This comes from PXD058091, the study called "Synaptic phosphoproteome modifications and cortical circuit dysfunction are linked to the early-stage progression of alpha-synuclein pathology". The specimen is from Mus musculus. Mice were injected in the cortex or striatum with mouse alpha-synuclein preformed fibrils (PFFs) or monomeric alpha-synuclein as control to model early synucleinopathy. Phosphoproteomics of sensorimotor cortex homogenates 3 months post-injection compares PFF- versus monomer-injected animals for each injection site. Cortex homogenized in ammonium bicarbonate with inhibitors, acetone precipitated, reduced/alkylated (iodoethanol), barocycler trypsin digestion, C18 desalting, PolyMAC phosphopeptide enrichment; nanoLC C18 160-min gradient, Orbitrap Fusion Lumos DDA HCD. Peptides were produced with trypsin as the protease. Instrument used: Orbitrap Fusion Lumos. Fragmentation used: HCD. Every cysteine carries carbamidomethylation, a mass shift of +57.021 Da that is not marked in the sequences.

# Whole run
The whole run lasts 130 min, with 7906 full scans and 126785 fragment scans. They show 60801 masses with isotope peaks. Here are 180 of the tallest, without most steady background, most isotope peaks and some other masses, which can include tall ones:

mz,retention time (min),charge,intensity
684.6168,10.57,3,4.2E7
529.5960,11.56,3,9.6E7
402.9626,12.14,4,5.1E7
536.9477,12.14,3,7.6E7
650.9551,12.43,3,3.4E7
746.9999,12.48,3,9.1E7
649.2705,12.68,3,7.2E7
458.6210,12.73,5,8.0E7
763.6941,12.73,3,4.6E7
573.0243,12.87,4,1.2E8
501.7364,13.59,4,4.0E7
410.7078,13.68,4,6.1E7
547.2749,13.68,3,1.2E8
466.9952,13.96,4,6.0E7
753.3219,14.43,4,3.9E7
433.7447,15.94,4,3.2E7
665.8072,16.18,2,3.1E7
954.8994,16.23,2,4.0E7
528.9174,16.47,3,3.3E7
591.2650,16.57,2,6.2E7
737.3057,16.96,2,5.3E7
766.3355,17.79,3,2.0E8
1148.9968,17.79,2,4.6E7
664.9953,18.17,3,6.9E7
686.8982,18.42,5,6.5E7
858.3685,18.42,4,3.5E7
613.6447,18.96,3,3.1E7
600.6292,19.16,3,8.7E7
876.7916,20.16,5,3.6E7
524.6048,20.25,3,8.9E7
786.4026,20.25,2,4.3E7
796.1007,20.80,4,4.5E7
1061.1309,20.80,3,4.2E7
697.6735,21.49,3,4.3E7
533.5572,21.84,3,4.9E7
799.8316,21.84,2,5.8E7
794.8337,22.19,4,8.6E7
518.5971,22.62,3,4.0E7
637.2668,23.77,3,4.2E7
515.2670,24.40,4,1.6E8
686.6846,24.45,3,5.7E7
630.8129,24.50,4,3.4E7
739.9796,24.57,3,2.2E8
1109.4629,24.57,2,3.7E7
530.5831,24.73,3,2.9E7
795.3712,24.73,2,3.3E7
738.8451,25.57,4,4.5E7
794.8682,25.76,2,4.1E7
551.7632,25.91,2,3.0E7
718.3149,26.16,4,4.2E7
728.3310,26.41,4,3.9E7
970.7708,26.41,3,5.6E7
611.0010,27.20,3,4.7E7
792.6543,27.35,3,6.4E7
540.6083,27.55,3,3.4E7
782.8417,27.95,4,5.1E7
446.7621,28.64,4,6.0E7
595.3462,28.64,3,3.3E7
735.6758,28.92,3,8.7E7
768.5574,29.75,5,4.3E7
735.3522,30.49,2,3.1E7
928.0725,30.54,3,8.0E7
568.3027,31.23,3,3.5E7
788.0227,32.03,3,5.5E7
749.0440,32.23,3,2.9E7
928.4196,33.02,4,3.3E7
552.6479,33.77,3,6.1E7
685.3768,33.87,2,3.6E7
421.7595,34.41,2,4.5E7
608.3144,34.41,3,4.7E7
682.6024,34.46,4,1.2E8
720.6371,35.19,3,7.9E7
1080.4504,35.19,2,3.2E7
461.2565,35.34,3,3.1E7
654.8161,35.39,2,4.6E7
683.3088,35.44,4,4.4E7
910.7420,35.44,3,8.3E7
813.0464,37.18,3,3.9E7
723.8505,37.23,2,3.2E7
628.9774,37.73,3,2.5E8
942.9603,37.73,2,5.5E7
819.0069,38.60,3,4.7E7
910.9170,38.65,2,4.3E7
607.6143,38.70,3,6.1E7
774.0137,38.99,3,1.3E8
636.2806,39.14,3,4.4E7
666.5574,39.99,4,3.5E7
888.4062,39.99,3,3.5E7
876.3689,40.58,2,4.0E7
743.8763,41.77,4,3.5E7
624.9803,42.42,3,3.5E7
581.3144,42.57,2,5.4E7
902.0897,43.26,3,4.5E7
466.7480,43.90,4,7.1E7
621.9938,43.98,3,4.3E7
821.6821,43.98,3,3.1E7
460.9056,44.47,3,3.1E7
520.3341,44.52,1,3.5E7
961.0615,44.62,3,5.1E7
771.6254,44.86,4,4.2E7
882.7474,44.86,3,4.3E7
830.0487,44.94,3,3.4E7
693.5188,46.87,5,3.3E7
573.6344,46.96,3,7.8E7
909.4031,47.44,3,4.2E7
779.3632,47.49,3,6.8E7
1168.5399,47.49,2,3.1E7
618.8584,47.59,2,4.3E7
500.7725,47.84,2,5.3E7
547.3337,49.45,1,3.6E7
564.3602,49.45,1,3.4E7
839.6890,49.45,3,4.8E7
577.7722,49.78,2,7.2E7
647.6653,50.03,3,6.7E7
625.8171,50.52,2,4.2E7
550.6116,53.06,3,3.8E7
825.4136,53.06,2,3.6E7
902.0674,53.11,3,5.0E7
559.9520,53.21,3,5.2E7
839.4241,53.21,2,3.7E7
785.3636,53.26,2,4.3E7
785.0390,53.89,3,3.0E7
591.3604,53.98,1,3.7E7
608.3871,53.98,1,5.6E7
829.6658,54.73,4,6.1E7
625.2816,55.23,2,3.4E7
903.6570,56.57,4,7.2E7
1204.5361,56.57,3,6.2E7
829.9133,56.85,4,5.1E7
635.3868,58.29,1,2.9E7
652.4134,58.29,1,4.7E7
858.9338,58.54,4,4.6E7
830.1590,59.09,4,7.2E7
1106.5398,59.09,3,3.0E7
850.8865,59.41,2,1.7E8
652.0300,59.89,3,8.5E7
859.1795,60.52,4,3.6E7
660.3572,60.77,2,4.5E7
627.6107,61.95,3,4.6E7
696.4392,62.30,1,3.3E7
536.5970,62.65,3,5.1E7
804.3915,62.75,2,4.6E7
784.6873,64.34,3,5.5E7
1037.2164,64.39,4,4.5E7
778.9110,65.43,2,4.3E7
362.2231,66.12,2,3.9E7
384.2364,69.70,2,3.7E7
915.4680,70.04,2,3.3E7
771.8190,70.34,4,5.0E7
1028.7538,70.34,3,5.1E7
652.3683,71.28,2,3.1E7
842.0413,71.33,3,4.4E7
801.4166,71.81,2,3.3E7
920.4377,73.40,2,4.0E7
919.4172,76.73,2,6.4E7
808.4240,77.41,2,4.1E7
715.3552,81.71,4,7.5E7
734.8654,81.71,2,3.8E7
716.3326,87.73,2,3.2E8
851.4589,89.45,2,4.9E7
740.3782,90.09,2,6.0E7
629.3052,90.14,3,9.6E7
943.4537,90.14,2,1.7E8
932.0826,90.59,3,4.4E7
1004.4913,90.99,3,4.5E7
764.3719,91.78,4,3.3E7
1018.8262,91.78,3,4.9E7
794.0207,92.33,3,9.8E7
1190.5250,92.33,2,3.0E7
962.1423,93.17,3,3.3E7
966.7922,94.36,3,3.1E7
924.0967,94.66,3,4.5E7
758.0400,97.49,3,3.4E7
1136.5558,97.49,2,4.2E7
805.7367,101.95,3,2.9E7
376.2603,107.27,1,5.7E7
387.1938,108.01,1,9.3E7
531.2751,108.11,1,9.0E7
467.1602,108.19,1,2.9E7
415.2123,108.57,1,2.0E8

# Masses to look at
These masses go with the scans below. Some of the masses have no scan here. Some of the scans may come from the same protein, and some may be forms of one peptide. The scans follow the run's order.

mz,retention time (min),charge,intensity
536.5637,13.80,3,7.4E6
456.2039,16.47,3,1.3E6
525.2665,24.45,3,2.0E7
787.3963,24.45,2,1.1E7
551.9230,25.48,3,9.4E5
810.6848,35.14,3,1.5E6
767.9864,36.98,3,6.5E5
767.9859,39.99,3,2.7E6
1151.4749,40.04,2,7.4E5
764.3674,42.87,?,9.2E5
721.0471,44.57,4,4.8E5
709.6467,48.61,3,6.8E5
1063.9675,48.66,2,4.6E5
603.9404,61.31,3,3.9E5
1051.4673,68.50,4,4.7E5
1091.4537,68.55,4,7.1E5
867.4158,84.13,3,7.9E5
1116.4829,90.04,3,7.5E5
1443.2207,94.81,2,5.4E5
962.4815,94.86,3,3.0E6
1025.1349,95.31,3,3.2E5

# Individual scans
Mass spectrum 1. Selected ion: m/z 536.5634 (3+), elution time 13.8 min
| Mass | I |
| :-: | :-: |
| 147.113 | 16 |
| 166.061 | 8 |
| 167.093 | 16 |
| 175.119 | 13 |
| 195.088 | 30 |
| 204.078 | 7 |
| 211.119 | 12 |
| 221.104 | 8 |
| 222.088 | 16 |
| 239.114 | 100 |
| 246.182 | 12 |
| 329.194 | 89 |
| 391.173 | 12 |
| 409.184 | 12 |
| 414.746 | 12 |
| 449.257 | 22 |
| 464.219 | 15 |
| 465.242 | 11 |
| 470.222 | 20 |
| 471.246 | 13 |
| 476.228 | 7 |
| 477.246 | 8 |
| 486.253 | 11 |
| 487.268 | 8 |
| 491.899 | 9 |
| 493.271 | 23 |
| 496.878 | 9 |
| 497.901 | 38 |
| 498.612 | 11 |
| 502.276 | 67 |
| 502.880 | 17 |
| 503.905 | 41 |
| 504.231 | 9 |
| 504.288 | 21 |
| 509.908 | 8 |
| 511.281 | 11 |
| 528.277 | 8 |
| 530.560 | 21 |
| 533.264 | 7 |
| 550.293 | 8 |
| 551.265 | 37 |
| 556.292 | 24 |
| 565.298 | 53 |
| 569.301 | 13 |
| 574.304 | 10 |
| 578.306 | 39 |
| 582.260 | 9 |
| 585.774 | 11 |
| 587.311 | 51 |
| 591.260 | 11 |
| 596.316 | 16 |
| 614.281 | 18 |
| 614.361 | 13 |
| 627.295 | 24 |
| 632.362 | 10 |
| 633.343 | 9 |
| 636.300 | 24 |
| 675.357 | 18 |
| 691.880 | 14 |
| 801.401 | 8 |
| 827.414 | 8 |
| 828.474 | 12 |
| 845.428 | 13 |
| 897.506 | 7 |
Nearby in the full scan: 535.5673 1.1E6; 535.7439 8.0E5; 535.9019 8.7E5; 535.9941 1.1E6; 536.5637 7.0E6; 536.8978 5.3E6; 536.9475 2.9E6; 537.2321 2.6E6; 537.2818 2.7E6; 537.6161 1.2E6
Ranking:
1. THTS[+79.9663]PPRAPSS[+79.9663]PGR (0.65)
2. THTS[+79.9663]PPRAPS[+79.9663]SPGR (0.25)
Positional isomers that this scan does not fully resolve.
Protein: Hepatic and glial cell adhesion molecule (Hepacam, Q640R3)
What each peak is (first sequence):
- 175.12: y1
- 329.19: y3
- 551.27: y10(2+)
- 502.88: y13(3+)
- 239.11: b2
- 502.28: y10-H3PO4(2+)
- 585.77: y11-H3PO4(2+)
- 636.30: y12-H3PO4(2+)
- 221.10: b2-H2O
- 409.18: b4-H3PO4
- 504.23: b9-H2O(2+)
- 591.26: b11-H3PO4(2+)
- 211.12: a2
- 503.91: p-H3PO4(3+)
- 530.56: p-H2O(3+)

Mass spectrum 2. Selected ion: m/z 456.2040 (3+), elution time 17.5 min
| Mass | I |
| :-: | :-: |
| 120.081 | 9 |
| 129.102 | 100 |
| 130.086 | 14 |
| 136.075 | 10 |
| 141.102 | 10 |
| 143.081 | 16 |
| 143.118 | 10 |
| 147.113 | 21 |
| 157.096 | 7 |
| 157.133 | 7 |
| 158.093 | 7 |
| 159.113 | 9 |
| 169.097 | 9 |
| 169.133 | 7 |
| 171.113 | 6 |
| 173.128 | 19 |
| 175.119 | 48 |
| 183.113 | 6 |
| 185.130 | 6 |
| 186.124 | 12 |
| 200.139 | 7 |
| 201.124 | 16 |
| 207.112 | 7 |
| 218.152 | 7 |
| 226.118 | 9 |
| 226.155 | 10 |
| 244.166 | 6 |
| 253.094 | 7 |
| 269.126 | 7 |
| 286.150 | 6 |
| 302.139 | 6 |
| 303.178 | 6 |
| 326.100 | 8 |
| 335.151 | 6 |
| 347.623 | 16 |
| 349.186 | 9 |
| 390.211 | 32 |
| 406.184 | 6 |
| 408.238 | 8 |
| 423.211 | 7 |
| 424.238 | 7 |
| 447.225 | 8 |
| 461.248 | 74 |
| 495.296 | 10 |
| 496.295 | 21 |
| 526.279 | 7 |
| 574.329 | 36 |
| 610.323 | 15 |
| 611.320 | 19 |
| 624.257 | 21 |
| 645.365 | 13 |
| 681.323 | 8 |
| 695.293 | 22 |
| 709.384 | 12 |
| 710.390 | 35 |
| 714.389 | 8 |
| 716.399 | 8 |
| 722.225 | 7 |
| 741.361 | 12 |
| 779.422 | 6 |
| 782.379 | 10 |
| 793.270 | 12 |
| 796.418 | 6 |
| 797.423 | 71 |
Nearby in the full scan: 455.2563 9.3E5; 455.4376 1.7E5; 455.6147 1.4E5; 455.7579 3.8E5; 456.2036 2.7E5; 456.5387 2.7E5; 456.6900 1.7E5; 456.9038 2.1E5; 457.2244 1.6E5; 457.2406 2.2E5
Ranking:
1. SMS[+79.9663]HQAAIASQR (0.55)
2. S[+79.9663]MSHQAAIASQR (0.45)
Positional isomers that this scan does not fully resolve.
Protein: Vacuolar protein sorting-associated protein 26B (Vps26b, Q8C0E2)
What each peak is (first sequence):
- 175.12: y1
- 303.18: y2
- 390.21: y3
- 461.25: y4
- 574.33: y5
- 645.37: y6
- 716.40: y7
- 326.10: b5(2+)
- 722.23: b6
- 793.27: b7
- 158.09: y1-NH3
- 286.15: y2-NH3
- 624.26: b6-H3PO4
- 695.29: b7-H3PO4
Probable co-eluting peptide: LSVDYGKK (2+, m/z 455.26): y1 147.11, b2 201.12, y4 495.30, y5 610.32, y6 709.38, y7 796.42

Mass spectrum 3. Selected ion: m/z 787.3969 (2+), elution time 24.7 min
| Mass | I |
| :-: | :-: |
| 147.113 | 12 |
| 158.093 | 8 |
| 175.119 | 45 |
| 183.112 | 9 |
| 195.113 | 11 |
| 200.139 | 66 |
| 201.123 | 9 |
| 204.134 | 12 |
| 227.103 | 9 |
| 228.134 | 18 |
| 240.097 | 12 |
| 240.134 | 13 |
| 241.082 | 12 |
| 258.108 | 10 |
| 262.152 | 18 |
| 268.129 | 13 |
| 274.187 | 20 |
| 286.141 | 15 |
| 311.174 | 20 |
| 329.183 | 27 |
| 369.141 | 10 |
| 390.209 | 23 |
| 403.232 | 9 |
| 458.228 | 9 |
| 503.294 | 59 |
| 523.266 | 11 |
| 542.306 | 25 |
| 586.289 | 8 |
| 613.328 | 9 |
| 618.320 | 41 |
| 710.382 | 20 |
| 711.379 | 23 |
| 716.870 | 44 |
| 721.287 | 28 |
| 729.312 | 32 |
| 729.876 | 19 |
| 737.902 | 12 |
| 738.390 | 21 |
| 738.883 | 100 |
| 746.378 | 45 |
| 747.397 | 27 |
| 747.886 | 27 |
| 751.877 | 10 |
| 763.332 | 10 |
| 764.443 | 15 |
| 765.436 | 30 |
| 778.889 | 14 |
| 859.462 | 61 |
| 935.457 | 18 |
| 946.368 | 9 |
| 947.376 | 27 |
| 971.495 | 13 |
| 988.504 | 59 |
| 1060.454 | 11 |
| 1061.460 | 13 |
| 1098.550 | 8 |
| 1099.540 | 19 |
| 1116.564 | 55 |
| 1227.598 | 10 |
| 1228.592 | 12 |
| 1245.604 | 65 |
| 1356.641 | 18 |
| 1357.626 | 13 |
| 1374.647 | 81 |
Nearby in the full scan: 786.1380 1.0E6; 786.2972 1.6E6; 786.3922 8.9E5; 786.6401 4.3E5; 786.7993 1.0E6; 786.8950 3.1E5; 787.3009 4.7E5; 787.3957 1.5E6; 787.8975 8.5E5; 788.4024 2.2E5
Ranking:
1. AKEEQELQDIQSR (0.99)
Protein: Neuronal membrane glycoprotein M6-b (Gpm6b, P35803)
What each peak is:
- 175.12: y1
- 262.15: y2
- 390.21: y3
- 503.29: y4
- 618.32: y5
- 746.38: y6
- 859.46: y7
- 988.50: y8
- 1116.56: y9
- 1245.60: y10
- 1374.65: y11
- 751.88: y12(2+)
- 200.14: b2
- 329.18: b3
- 458.23: b4
- 158.09: y1-NH3
- 1098.55: y9-H2O
- 1099.54: y9-NH3
- 1227.60: y10-H2O
- 1356.64: y11-H2O
- 1357.63: y11-NH3
- 183.11: b2-NH3
- 311.17: b3-H2O
- 240.10: internal EQ-H2O
- 258.11: internal EQ
- 1228.59: y10-H2O isotope

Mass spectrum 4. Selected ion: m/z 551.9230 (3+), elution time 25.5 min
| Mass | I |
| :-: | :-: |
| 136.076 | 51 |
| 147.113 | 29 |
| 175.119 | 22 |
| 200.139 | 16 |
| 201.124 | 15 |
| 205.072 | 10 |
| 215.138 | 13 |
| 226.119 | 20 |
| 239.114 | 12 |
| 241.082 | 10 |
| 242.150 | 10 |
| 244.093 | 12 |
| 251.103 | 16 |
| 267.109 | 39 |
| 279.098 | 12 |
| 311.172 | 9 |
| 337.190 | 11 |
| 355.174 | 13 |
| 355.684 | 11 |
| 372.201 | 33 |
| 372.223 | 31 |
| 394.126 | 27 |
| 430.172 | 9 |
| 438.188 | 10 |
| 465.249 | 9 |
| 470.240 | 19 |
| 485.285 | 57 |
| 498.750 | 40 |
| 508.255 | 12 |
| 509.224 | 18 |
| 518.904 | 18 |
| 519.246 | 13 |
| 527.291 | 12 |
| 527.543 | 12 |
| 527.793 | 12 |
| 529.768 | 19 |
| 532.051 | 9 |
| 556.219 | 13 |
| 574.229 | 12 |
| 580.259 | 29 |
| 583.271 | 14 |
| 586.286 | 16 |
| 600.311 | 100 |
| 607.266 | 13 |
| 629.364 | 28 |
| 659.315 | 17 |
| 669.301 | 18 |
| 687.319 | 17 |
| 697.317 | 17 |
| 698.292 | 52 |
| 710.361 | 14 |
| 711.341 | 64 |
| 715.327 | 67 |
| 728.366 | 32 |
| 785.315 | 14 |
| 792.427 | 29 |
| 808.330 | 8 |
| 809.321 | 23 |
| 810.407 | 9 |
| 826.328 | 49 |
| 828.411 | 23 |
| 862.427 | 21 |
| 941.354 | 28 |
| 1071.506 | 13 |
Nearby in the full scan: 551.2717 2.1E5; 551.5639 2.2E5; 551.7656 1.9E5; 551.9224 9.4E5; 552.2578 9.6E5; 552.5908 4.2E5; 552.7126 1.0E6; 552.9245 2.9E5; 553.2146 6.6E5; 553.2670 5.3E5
Against scan 3, this peptide measures about 79.97 Da heavier. The peaks in common include scan 3's b2 and y1. Moved by the same mass: scan 3's y4 to 583.27, y5 to 698.29.
Ranking:
1. AKEEQELQDIQS[+79.9663]R (0.99)
Protein: Neuronal membrane glycoprotein M6-b (Gpm6b, P35803)
What each peak is:
- 175.12: y1
- 583.27: y4
- 698.29: y5
- 200.14: b2
- 586.29: b5
- 715.33: b6
- 828.41: b7
- 1071.51: b9
- 372.20: y3-H3PO4
- 485.29: y4-H3PO4
- 600.31: y5-H3PO4
- 728.37: y6-H3PO4
- 808.33: y6-H2O
- 809.32: y6-NH3
- 311.17: b3-H2O
- 697.32: b6-H2O
- 810.41: b7-H2O
Probable co-eluting peptide: YDDMAACMK (2+, m/z 552.71): y1 147.11, b2 279.10, b3 394.13, y3 438.19, y4 509.22, y5 580.26, y7 826.33, y8 941.35

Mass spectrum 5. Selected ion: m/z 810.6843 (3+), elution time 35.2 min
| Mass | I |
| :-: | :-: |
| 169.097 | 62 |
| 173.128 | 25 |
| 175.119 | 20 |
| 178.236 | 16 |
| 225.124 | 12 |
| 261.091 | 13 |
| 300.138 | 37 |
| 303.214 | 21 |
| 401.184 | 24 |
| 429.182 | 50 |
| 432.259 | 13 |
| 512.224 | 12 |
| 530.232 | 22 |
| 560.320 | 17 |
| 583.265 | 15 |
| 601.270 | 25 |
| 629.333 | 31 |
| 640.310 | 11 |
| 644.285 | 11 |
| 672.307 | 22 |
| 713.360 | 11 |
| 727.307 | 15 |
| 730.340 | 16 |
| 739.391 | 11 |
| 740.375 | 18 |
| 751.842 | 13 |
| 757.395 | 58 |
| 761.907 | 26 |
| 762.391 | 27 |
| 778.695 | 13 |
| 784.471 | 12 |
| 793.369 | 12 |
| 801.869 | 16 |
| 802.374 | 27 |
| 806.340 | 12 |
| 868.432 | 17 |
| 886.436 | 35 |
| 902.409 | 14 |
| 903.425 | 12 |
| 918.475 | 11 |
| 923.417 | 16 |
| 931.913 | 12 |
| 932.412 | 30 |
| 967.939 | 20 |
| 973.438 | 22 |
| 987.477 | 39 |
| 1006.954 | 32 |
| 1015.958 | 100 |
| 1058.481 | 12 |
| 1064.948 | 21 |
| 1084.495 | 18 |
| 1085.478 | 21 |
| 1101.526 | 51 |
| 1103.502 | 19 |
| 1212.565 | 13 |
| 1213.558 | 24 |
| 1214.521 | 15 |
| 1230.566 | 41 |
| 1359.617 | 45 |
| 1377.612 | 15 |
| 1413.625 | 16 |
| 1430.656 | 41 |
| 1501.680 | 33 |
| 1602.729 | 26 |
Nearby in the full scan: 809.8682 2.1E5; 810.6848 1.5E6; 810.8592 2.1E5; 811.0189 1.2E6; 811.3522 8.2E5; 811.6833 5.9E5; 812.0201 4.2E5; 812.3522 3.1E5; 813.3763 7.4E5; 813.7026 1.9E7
Ranking:
1. [+42.0106]-MKPAMETAAEENTEQS[+79.9663]QERK (0.99)
Protein: Neuronal membrane glycoprotein M6-b (Gpm6b, P35803)
What each peak is:
- 303.21: y2
- 432.26: y3
- 560.32: y4
- 727.31: y5
- 1085.48: y8
- 1064.95: y18(2+)
- 730.34: b6
- 902.41: b8
- 973.44: b9
- 629.33: y5-H3PO4
- 757.40: y6-H3PO4
- 886.44: y7-H3PO4
- 987.48: y8-H3PO4
- 1101.53: y9-H3PO4
- 1230.57: y10-H3PO4
- 1359.62: y11-H3PO4
- 1430.66: y12-H3PO4
- 1501.68: y13-H3PO4
- 1602.73: y14-H3PO4
- 801.87: y14-H3PO4(2+)
- 931.91: y16-H3PO4(2+)
- 1015.96: y18-H3PO4(2+)
- 583.27: b5-H2O
- 1084.50: b10-H2O
- 1214.52: b11-NH3
- 169.10: internal PA
- 261.09: internal ME
- 300.14: internal PAM
- 429.18: internal PAME
- 530.23: internal PAMET
- 601.27: internal PAMETA
- 802.37: y14-H3PO4(2+) isotope

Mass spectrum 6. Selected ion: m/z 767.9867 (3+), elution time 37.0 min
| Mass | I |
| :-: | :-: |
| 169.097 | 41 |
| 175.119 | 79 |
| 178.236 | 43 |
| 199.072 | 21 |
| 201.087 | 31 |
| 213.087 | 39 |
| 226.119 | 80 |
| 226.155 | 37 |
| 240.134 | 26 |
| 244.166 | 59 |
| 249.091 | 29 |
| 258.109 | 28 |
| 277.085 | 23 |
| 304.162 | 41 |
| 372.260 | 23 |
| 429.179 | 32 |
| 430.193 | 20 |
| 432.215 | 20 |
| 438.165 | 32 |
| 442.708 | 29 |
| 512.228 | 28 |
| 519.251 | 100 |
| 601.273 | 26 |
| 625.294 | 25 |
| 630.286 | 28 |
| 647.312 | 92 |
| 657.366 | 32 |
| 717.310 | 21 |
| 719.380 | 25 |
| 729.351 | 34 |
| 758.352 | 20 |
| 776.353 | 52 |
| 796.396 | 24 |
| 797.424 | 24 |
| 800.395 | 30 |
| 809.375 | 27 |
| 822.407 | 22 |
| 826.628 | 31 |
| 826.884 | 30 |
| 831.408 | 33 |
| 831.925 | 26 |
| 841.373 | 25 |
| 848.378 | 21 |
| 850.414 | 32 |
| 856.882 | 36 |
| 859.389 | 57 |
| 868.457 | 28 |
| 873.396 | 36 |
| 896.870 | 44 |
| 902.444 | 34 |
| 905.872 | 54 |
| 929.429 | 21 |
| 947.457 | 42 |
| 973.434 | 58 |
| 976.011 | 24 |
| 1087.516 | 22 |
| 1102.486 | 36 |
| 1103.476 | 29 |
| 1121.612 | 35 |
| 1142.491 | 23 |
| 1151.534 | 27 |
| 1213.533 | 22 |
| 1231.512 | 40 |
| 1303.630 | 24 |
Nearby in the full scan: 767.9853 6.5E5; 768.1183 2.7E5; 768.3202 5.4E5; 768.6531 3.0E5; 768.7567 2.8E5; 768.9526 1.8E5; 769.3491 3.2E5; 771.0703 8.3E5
Relative to scan 5, the neutral mass is about 128.09 Da lighter. Shared peaks include scan 5's b9. Moved by the same mass: scan 5's y2 to 175.12 (y1 here), y3 to 304.16 (y2 here).
Ranking:
1. [+42.0106]-MKPAMETAAEENT[+79.9663]EQSQER (0.60)
2. [+42.0106]-MKPAMET[+79.9663]AAEENTEQSQER (0.40)
Positional isomers that this scan does not fully resolve.
Protein: Neuronal membrane glycoprotein M6-b (Gpm6b, P35803)
What each peak is (first sequence):
- 175.12: y1
- 304.16: y2
- 432.22: y3
- 519.25: y4
- 647.31: y5
- 776.35: y6
- 601.27: b5
- 973.43: b9
- 1102.49: b10
- 1231.51: b11
- 630.29: y5-NH3
- 758.35: y6-H2O
- 859.39: y7-H3PO4
- 430.19: y7-H3PO4(2+)
- 442.71: b8-H2O(2+)
- 1213.53: b11-H2O
- 429.18: internal PAME

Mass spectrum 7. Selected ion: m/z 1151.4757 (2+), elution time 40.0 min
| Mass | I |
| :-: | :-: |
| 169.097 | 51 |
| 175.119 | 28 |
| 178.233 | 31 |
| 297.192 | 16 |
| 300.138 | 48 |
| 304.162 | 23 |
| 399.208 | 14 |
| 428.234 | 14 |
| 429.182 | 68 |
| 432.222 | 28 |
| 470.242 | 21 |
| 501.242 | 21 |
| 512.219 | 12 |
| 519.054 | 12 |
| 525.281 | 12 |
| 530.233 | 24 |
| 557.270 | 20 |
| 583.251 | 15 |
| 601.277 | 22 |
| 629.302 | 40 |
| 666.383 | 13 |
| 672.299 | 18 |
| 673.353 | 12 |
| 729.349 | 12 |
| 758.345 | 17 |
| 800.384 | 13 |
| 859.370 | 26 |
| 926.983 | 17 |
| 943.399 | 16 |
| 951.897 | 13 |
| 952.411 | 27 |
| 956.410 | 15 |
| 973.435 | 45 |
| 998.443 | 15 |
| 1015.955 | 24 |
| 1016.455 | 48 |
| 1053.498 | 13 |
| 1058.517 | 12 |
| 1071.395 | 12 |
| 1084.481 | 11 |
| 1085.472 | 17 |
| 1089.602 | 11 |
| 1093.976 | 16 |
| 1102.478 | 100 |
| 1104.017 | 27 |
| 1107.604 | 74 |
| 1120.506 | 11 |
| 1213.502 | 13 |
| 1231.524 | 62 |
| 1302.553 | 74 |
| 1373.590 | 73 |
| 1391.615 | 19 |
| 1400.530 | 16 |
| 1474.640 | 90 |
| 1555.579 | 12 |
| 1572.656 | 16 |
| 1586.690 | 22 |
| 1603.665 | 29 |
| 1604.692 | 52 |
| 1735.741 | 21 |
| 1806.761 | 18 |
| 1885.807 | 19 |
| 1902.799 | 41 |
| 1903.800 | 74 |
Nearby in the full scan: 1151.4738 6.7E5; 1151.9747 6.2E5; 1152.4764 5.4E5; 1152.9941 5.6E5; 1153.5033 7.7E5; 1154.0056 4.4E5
Against scan 5, the neutral mass is about 128.09 Da lighter. Recurring here: scan 5's b9. Moved by the same mass: that scan's y2 to 175.12 (y1 here), y3 to 304.16 (y2 here), y4 to 432.22 (y3 here).
Ranking:
1. [+42.0106]-MKPAMETAAEENTEQS[+79.9663]QER (0.99)
Protein: Neuronal membrane glycoprotein M6-b (Gpm6b, P35803)
What each peak is:
- 175.12: y1
- 304.16: y2
- 432.22: y3
- 1071.40: y8
- 1400.53: y11
- 399.21: b3
- 470.24: b4
- 601.28: b5
- 973.44: b9
- 1102.48: b10
- 1231.52: b11
- 501.24: y4-H3PO4
- 629.30: y5-H3PO4
- 758.35: y6-H3PO4
- 1302.55: y11-H3PO4
- 1373.59: y12-H3PO4
- 1474.64: y13-H3PO4
- 1555.58: y13-NH3
- 1603.67: y14-H3PO4
- 1902.80: y17-H3PO4
- 951.90: y17-H3PO4(2+)
- 1015.96: y18-H3PO4(2+)
- 956.41: b9-NH3
- 1084.48: b10-H2O
- 1085.47: b10-NH3
- 1213.50: b11-H2O
- 169.10: internal PA
- 297.19: internal KPA
- 300.14: internal PAM
- 428.23: internal KPAM
- 429.18: internal PAME
- 1016.46: y18-H3PO4(2+) isotope
- 1903.80: y17-H3PO4 isotope

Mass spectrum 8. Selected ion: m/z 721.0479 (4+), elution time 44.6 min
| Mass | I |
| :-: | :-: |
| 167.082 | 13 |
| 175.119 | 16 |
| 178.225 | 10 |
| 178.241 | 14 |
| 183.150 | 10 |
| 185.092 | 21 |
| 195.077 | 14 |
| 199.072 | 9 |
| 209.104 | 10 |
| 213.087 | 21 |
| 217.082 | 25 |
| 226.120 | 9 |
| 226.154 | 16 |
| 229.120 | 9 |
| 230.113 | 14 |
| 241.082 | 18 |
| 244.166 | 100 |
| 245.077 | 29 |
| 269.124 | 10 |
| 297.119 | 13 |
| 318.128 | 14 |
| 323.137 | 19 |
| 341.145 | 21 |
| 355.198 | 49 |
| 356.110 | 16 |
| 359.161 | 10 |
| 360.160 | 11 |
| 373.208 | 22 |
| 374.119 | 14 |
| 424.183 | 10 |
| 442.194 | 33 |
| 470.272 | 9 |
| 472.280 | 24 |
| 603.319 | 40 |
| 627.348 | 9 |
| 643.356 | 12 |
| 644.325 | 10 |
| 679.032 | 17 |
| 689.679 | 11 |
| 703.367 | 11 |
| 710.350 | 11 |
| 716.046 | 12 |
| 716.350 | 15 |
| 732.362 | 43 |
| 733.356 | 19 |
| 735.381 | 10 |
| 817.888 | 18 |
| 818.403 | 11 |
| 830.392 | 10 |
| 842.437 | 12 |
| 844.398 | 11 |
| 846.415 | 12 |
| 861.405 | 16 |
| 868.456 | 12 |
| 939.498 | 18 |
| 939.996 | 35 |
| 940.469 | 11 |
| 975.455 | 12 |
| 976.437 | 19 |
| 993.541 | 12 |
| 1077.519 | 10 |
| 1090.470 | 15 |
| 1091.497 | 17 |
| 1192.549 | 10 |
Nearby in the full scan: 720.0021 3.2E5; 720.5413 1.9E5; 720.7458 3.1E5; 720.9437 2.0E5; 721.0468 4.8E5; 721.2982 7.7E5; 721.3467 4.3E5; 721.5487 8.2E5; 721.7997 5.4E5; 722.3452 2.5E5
Ranking:
1. ETQT[+79.9663]PLATHQSEEDEEDEEMVEPK (0.40)
2. ETQTPLATHQS[+79.9663]EEDEEDEEMVEPK (0.25)
3. ETQTPLAT[+79.9663]HQSEEDEEDEEMVEPK (0.15)
4. ET[+79.9663]QTPLATHQSEEDEEDEEMVEPK (0.10)
Positional isomers that this scan does not fully resolve.
Protein: Cytoplasmic dynein 1 intermediate chain 1 (Dync1i1, O88485)
What each peak is (first sequence):
- 244.17: y2
- 373.21: y3
- 472.28: y4
- 603.32: y5
- 732.36: y6
- 861.41: y7
- 976.44: y8
- 359.16: b3
- 226.15: y2-H2O
- 355.20: y3-H2O
- 213.09: b2-H2O
- 341.15: b3-H2O
- 442.19: b4-H3PO4
- 356.11: internal EED-H2O
- 360.16: internal EMV
- 374.12: internal EED

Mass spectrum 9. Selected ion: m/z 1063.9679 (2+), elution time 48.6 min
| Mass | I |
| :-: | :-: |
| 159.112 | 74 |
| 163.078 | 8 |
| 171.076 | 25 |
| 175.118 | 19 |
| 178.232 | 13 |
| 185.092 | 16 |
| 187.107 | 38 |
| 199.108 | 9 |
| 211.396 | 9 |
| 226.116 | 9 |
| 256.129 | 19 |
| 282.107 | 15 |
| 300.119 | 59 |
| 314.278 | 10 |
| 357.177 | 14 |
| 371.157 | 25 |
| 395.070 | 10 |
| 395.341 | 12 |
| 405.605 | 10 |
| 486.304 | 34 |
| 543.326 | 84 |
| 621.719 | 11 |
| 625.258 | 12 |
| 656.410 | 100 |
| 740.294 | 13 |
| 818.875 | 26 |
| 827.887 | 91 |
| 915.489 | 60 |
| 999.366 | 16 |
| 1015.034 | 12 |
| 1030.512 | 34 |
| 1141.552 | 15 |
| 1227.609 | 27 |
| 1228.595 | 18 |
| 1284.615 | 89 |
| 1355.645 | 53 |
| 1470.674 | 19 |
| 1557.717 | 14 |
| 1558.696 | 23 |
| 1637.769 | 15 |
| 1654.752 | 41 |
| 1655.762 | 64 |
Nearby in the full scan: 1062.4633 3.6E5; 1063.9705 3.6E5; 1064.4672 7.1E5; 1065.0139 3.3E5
Ranking:
1. SVSTPSDAGS[+79.9663]QDSGDLGPLTR (0.99)
Protein: Cytoplasmic dynein 1 intermediate chain 1 (Dync1i1, O88485)
What each peak is:
- 175.12: y1
- 486.30: y4
- 543.33: y5
- 656.41: y6
- 915.49: y9
- 1030.51: y10
- 187.11: b2
- 1141.55: y11-NH3
- 1227.61: y12-H3PO4
- 1284.62: y13-H3PO4
- 1355.65: y14-H3PO4
- 1470.67: y15-H3PO4
- 1557.72: y16-H3PO4
- 1654.75: y17-H3PO4
- 827.89: y17-H3PO4(2+)
- 256.13: b3-H2O
- 357.18: b4-H2O
- 159.11: a2
- 185.09: internal PS
- 199.11: internal TP
- 282.11: internal PSD-H2O
- 300.12: internal PSD
- 371.16: internal PSDA
- 1655.76: y17-H3PO4 isotope

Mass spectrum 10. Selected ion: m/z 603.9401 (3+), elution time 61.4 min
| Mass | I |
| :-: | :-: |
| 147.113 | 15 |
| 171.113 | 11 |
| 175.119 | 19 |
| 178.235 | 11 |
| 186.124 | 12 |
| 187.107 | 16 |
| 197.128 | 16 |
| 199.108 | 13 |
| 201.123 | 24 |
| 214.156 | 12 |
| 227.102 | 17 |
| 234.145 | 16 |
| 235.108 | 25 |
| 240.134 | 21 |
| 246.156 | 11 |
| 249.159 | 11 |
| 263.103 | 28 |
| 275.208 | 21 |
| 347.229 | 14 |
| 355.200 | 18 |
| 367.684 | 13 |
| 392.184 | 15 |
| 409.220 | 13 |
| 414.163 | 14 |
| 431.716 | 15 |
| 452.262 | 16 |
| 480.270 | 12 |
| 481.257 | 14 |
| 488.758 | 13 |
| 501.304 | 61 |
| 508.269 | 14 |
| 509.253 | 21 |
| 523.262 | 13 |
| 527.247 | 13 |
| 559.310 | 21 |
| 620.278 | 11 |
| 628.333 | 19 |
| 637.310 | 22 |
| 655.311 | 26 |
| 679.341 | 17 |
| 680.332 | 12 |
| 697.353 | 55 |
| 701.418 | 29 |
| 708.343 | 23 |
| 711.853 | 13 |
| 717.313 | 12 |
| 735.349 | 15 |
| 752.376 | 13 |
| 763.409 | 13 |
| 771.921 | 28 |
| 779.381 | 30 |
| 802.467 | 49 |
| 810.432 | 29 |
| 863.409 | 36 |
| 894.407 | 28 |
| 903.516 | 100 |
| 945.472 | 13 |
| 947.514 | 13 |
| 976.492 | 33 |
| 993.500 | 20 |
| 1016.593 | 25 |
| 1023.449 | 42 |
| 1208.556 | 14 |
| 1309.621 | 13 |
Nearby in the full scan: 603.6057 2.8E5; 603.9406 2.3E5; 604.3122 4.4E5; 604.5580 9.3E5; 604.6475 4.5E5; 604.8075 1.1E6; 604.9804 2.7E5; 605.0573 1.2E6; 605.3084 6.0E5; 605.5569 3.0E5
Ranking:
1. FDLY[+79.9663]DVDSKSPDLSK selected as M+1 (0.70)
2. FDLYDVDSKS[+79.9663]PDLSK selected as M+1 (0.15)
Positional isomers that this scan does not fully resolve.
Protein: Copine-5 (Cpne5, Q8JZW4)
What each peak is (first sequence):
- 147.11: y1
- 234.15: y2
- 347.23: y3
- 559.31: y5
- 976.49: y9
- 717.31: y12(2+)
- 263.10: b2
- 628.33: y6-H2O
- 235.11: a2

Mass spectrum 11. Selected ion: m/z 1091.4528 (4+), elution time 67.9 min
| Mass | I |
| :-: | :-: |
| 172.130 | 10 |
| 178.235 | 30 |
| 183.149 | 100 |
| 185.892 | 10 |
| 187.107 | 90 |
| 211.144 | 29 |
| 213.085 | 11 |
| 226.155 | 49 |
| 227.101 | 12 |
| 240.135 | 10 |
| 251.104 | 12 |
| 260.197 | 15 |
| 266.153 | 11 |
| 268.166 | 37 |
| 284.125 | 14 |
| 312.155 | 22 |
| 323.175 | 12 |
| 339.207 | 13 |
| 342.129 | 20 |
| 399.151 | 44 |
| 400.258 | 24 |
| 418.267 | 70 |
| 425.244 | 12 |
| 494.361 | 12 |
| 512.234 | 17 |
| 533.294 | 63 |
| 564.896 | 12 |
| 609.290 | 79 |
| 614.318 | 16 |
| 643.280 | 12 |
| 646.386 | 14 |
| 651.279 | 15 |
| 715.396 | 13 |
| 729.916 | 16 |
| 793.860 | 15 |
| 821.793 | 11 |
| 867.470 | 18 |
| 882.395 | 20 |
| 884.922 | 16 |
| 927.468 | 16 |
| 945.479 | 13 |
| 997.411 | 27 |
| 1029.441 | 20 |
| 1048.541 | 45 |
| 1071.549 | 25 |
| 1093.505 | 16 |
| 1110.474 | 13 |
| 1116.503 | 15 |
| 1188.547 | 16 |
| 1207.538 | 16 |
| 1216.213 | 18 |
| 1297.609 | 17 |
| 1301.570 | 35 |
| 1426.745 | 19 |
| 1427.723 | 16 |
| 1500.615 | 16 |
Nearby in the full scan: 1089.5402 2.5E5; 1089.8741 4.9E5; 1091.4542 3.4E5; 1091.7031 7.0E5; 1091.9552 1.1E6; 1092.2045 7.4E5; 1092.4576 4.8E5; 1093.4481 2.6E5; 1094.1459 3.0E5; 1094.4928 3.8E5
Ranking:
1. DVPLGPEDPKEEDGS[+79.9663]FDYS[+79.9663]DEDNKPLQGSQTS[+79.9663]LDGTIK (0.10)
2. DVPLGPEDPKEEDGS[+79.9663]FDYSDEDNKPLQGS[+79.9663]QTS[+79.9663]LDGTIK (0.05)
3. DVPLGPEDPKEEDGSFDYS[+79.9663]DEDNKPLQGS[+79.9663]QTS[+79.9663]LDGTIK (0.05)
4. DVPLGPEDPKEEDGS[+79.9663]FDY[+79.9663]SDEDNKPLQGSQTS[+79.9663]LDGTIK (0.05)
Positional isomers that this scan does not fully resolve.
Protein: Neurofascin (Nfasc, Q810U3), if the peptide is right
What each peak is (first sequence):
- 260.20: y2
- 418.27: y4
- 533.29: y5
- 646.39: y6
- 312.16: b3
- 425.24: b4
- 1048.54: b10
- 400.26: y4-H2O
- 715.40: y7-H3PO4
- 1426.75: y14-H3PO4
- 187.11: a2
- 268.17: internal PLG
- 284.13: internal GPE
- 342.13: internal PED
- 399.15: internal GPED
- 609.29: internal PLGPED

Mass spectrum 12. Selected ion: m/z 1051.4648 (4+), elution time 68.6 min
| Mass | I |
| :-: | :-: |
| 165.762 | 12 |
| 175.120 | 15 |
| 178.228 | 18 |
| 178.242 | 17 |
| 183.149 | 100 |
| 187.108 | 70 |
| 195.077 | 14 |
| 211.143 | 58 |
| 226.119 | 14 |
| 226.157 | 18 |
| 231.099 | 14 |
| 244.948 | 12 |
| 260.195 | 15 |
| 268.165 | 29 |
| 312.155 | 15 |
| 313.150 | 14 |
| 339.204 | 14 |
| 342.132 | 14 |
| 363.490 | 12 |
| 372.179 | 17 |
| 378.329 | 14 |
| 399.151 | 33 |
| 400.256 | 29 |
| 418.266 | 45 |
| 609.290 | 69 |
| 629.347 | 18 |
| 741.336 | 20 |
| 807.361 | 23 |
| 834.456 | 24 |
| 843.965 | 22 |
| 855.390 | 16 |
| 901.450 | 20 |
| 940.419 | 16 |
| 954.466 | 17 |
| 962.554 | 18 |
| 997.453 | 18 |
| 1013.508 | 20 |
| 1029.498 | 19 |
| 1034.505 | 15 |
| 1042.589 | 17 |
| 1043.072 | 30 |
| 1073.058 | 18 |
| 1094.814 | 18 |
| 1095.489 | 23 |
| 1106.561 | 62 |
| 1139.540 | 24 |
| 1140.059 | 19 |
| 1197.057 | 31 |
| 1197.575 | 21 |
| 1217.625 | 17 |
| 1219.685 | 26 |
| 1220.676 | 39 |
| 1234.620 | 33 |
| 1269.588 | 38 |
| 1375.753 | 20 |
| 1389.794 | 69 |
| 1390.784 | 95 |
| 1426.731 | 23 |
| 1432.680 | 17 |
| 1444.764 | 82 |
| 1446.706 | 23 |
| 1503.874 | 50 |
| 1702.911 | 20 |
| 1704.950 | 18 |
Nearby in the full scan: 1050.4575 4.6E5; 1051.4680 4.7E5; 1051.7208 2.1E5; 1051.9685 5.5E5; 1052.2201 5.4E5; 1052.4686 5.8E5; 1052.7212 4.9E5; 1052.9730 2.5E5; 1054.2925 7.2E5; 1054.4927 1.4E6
Ranking:
1. DVPLGPEDPKEEDGSFDYS[+79.9663]DEDNKPLQGSQTSLDGTIK (0.75)
2. DVPLGPEDPKEEDGSFDY[+79.9663]SDEDNKPLQGSQTSLDGTIK (0.10)
Positional isomers that this scan does not fully resolve.
Protein: Neurofascin (Nfasc, Q810U3)
What each peak is (first sequence):
- 260.20: y2
- 418.27: y4
- 834.46: y8
- 1106.56: y11
- 1234.62: y12
- 1444.76: y14
- 843.97: y16(2+)
- 312.16: b3
- 400.26: y4-H2O
- 629.35: y6-NH3
- 1426.73: y14-H2O
- 1139.54: y21-H3PO4(2+)
- 1197.06: y22-H3PO4(2+)
- 187.11: a2
- 268.17: internal PLG
- 339.20: internal PLQ
- 342.13: internal PED
- 399.15: internal GPED
- 609.29: internal PLGPED

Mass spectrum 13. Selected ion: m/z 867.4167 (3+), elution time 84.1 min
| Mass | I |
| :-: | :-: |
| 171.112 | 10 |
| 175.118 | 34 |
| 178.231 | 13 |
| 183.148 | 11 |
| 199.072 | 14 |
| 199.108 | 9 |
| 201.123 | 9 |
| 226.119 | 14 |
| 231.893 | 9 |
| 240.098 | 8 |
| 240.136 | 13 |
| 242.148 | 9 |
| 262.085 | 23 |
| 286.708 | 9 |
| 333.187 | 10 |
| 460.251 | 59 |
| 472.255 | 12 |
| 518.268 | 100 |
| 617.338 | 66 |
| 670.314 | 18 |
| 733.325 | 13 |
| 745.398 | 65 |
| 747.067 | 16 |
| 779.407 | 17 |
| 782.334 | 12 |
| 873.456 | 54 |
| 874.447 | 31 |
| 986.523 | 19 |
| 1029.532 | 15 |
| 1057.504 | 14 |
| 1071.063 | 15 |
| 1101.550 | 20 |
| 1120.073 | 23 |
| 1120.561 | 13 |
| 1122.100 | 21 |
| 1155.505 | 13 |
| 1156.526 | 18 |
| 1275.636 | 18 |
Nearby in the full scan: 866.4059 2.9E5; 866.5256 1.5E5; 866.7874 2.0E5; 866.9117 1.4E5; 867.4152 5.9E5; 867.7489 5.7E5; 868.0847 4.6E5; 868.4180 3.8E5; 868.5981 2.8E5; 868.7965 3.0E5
Ranking:
1. TCFS[+79.9663]PNRVIGLSSDLQQVGGASAR (0.90)
Protein: Eukaryotic translation initiation factor 3 subunit F (Eif3f, Q9DCH4)
What each peak is:
- 175.12: y1
- 333.19: y3
- 518.27: y6
- 617.34: y7
- 745.40: y8
- 873.46: y9
- 986.52: y10
- 1101.55: y11
- 1275.64: y13
- 262.09: b2
- 1155.51: b9
- 171.11: internal IG
- 201.12: internal LS
- 242.15: internal LQ

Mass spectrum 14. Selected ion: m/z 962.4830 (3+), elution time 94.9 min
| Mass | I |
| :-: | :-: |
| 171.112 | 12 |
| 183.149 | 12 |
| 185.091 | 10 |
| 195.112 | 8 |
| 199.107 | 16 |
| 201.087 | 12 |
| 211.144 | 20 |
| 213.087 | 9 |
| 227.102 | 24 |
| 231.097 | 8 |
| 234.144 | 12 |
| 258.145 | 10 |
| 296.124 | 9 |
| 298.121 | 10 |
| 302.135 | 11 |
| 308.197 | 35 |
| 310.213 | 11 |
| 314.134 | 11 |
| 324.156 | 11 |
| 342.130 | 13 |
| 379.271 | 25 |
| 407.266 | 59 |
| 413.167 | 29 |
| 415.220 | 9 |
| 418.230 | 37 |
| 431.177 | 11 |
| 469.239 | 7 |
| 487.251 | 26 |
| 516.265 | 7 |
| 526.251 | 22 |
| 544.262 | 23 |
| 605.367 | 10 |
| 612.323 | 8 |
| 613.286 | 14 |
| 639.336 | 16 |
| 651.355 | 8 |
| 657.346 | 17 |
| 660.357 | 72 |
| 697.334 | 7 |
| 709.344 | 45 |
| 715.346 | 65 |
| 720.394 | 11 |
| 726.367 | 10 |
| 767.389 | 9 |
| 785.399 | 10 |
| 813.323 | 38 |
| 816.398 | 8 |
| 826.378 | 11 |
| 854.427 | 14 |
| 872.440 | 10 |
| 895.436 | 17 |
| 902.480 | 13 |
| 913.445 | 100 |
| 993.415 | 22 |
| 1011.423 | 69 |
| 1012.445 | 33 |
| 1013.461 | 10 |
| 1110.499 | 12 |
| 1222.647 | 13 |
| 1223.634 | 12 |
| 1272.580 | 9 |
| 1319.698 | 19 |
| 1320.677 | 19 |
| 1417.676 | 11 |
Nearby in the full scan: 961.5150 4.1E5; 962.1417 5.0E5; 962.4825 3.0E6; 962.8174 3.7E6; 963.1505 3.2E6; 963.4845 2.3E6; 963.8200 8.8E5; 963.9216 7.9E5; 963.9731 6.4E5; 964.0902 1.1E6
Ranking:
1. ETEALLQSIGISPEPPLVPTPMS[+79.9663]PSSK (0.99)
Protein: Cytoplasmic dynein 1 intermediate chain 1 (Dync1i1, O88485)
What each peak is:
- 234.14: y2
- 418.23: y4
- 813.32: y7
- 1011.42: y9
- 1110.50: y10
- 1417.68: y13
- 709.34: y13(2+)
- 231.10: b2
- 431.18: b4
- 544.26: b5
- 657.35: b6
- 785.40: b7
- 872.44: b8
- 487.25: y5-H3PO4
- 715.35: y7-H3PO4
- 816.40: y8-H3PO4
- 913.45: y9-H3PO4
- 993.42: y9-H2O
- 1222.65: y12-H3PO4
- 1319.70: y13-H3PO4
- 660.36: y13-H3PO4(2+)
- 213.09: b2-H2O
- 342.13: b3-H2O
- 413.17: b4-H2O
- 526.25: b5-H2O
- 639.34: b6-H2O
- 767.39: b7-H2O
- 854.43: b8-H2O
- 516.27: a5
- 171.11: internal IG
- 183.15: internal PL-CO
- 185.09: internal SP
- 195.11: internal PP
- 199.11: internal PT
- 201.09: internal EA
- 211.14: internal PL
- 227.10: internal PE
- 258.15: internal SIG
- 296.12: internal SPE-H2O
- 302.14: internal TEA
- 308.20: internal PPL
- 310.21: internal PLV
- 314.13: internal SPE
- 324.16: internal PEP
- 407.27: internal PPLV
- 415.22: internal TEAL
- 605.37: internal PPLVPT

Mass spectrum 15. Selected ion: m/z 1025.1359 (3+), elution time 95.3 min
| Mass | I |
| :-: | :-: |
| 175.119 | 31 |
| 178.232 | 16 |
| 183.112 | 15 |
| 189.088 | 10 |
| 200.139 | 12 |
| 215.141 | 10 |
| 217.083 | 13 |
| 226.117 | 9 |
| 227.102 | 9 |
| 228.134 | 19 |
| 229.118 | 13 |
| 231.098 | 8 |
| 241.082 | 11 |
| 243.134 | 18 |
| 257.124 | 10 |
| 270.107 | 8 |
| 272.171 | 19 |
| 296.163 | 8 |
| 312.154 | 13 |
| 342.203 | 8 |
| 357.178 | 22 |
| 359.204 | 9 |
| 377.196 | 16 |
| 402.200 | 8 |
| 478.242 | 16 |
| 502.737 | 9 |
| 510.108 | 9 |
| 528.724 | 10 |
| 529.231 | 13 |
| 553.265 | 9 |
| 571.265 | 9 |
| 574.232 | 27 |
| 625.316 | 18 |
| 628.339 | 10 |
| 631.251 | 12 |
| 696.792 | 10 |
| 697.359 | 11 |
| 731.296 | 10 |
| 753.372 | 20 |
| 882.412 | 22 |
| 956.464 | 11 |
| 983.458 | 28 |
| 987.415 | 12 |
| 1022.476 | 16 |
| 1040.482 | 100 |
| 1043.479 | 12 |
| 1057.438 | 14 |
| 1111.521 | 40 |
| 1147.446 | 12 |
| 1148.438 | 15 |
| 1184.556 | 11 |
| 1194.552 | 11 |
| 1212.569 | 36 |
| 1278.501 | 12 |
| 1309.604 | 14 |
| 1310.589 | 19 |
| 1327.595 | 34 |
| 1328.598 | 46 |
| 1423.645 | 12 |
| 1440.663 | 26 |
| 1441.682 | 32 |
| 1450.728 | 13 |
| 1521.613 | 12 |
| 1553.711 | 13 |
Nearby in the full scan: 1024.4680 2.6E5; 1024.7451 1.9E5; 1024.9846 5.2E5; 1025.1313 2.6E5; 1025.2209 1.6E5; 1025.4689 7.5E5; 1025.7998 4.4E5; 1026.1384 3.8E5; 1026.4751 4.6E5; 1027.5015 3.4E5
Ranking:
1. QVEVDCQQCMLEILDTAGTEQFTAMR (0.98)
Protein: Ras-related protein Rap-1A (Rap1a, P62835)
What each peak is:
- 175.12: y1
- 377.20: y3
- 478.24: y4
- 625.32: y5
- 753.37: y6
- 882.41: y7
- 983.46: y8
- 1040.48: y9
- 1111.52: y10
- 1212.57: y11
- 1327.60: y12
- 1440.66: y13
- 1423.65: y24(2+)
- 228.13: b2
- 357.18: b3
- 571.27: b5
- 731.30: b6
- 987.42: b8
- 1147.45: b9
- 1278.50: b10
- 1022.48: y9-H2O
- 1194.55: y11-H2O
- 553.27: b5-H2O
- 200.14: a2
- 189.09: internal DT-CO
- 215.14: internal LE-CO
- 217.08: internal DT
- 229.12: internal VE
- 231.10: internal TE
- 243.13: internal LE
- 257.12: internal QQ
- 342.20: internal ILD
- 1328.60: y12 isotope

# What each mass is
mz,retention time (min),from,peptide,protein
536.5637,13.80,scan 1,THTS[+79.9663]PPRAPSS[+79.9663]PGR (site uncertain),Hepacam
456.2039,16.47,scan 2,SMS[+79.9663]HQAAIASQR (site uncertain),Vps26b
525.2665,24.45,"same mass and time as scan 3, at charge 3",AKEEQELQDIQSR,Gpm6b
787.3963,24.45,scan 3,AKEEQELQDIQSR,Gpm6b
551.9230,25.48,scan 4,AKEEQELQDIQS[+79.9663]R,Gpm6b
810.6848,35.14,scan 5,[+42.0106]-MKPAMETAAEENTEQS[+79.9663]QERK,Gpm6b
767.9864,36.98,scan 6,[+42.0106]-MKPAMETAAEENT[+79.9663]EQSQER (site uncertain),Gpm6b
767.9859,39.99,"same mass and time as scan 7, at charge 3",[+42.0106]-MKPAMETAAEENTEQS[+79.9663]QER,Gpm6b
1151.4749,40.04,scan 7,[+42.0106]-MKPAMETAAEENTEQS[+79.9663]QER,Gpm6b
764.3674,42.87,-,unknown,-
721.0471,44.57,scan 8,ETQT[+79.9663]PLATHQSEEDEEDEEMVEPK (site uncertain),Dync1i1
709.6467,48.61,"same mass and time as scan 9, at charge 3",SVSTPSDAGS[+79.9663]QDSGDLGPLTR,Dync1i1
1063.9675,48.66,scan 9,SVSTPSDAGS[+79.9663]QDSGDLGPLTR,Dync1i1
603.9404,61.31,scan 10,FDLY[+79.9663]DVDSKSPDLSK selected as M+1 (site uncertain),Cpne5
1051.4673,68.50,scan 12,DVPLGPEDPKEEDGSFDYS[+79.9663]DEDNKPLQGSQTSLDGTIK (site uncertain),Nfasc
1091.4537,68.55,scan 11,DVPLGPEDPKEEDGS[+79.9663]FDYS[+79.9663]DEDNKPLQGSQTS[+79.9663]LDGTIK (only a guess),"Nfasc, if the peptide is right"
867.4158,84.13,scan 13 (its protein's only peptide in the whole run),TCFS[+79.9663]PNRVIGLSSDLQQVGGASAR,Eif3f (rests on one peptide)
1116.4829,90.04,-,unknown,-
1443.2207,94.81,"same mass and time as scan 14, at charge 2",ETEALLQSIGISPEPPLVPTPMS[+79.9663]PSSK,Dync1i1
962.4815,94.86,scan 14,ETEALLQSIGISPEPPLVPTPMS[+79.9663]PSSK,Dync1i1
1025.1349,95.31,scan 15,QVEVDCQQCMLEILDTAGTEQFTAMR,Rap1a

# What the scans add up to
- Scans 3, 4, 5, 6 and 7: 3 peptides of Neuronal membrane glycoprotein M6-b (Gpm6b, P35803). These scans cover residues 1-20 and 307-319 of its 328 residues.
- Scans 8, 9 and 14: 3 peptides of Cytoplasmic dynein 1 intermediate chain 1 (Dync1i1, O88485). These scans cover residues 58-105 and 152-175 of its 628 residues.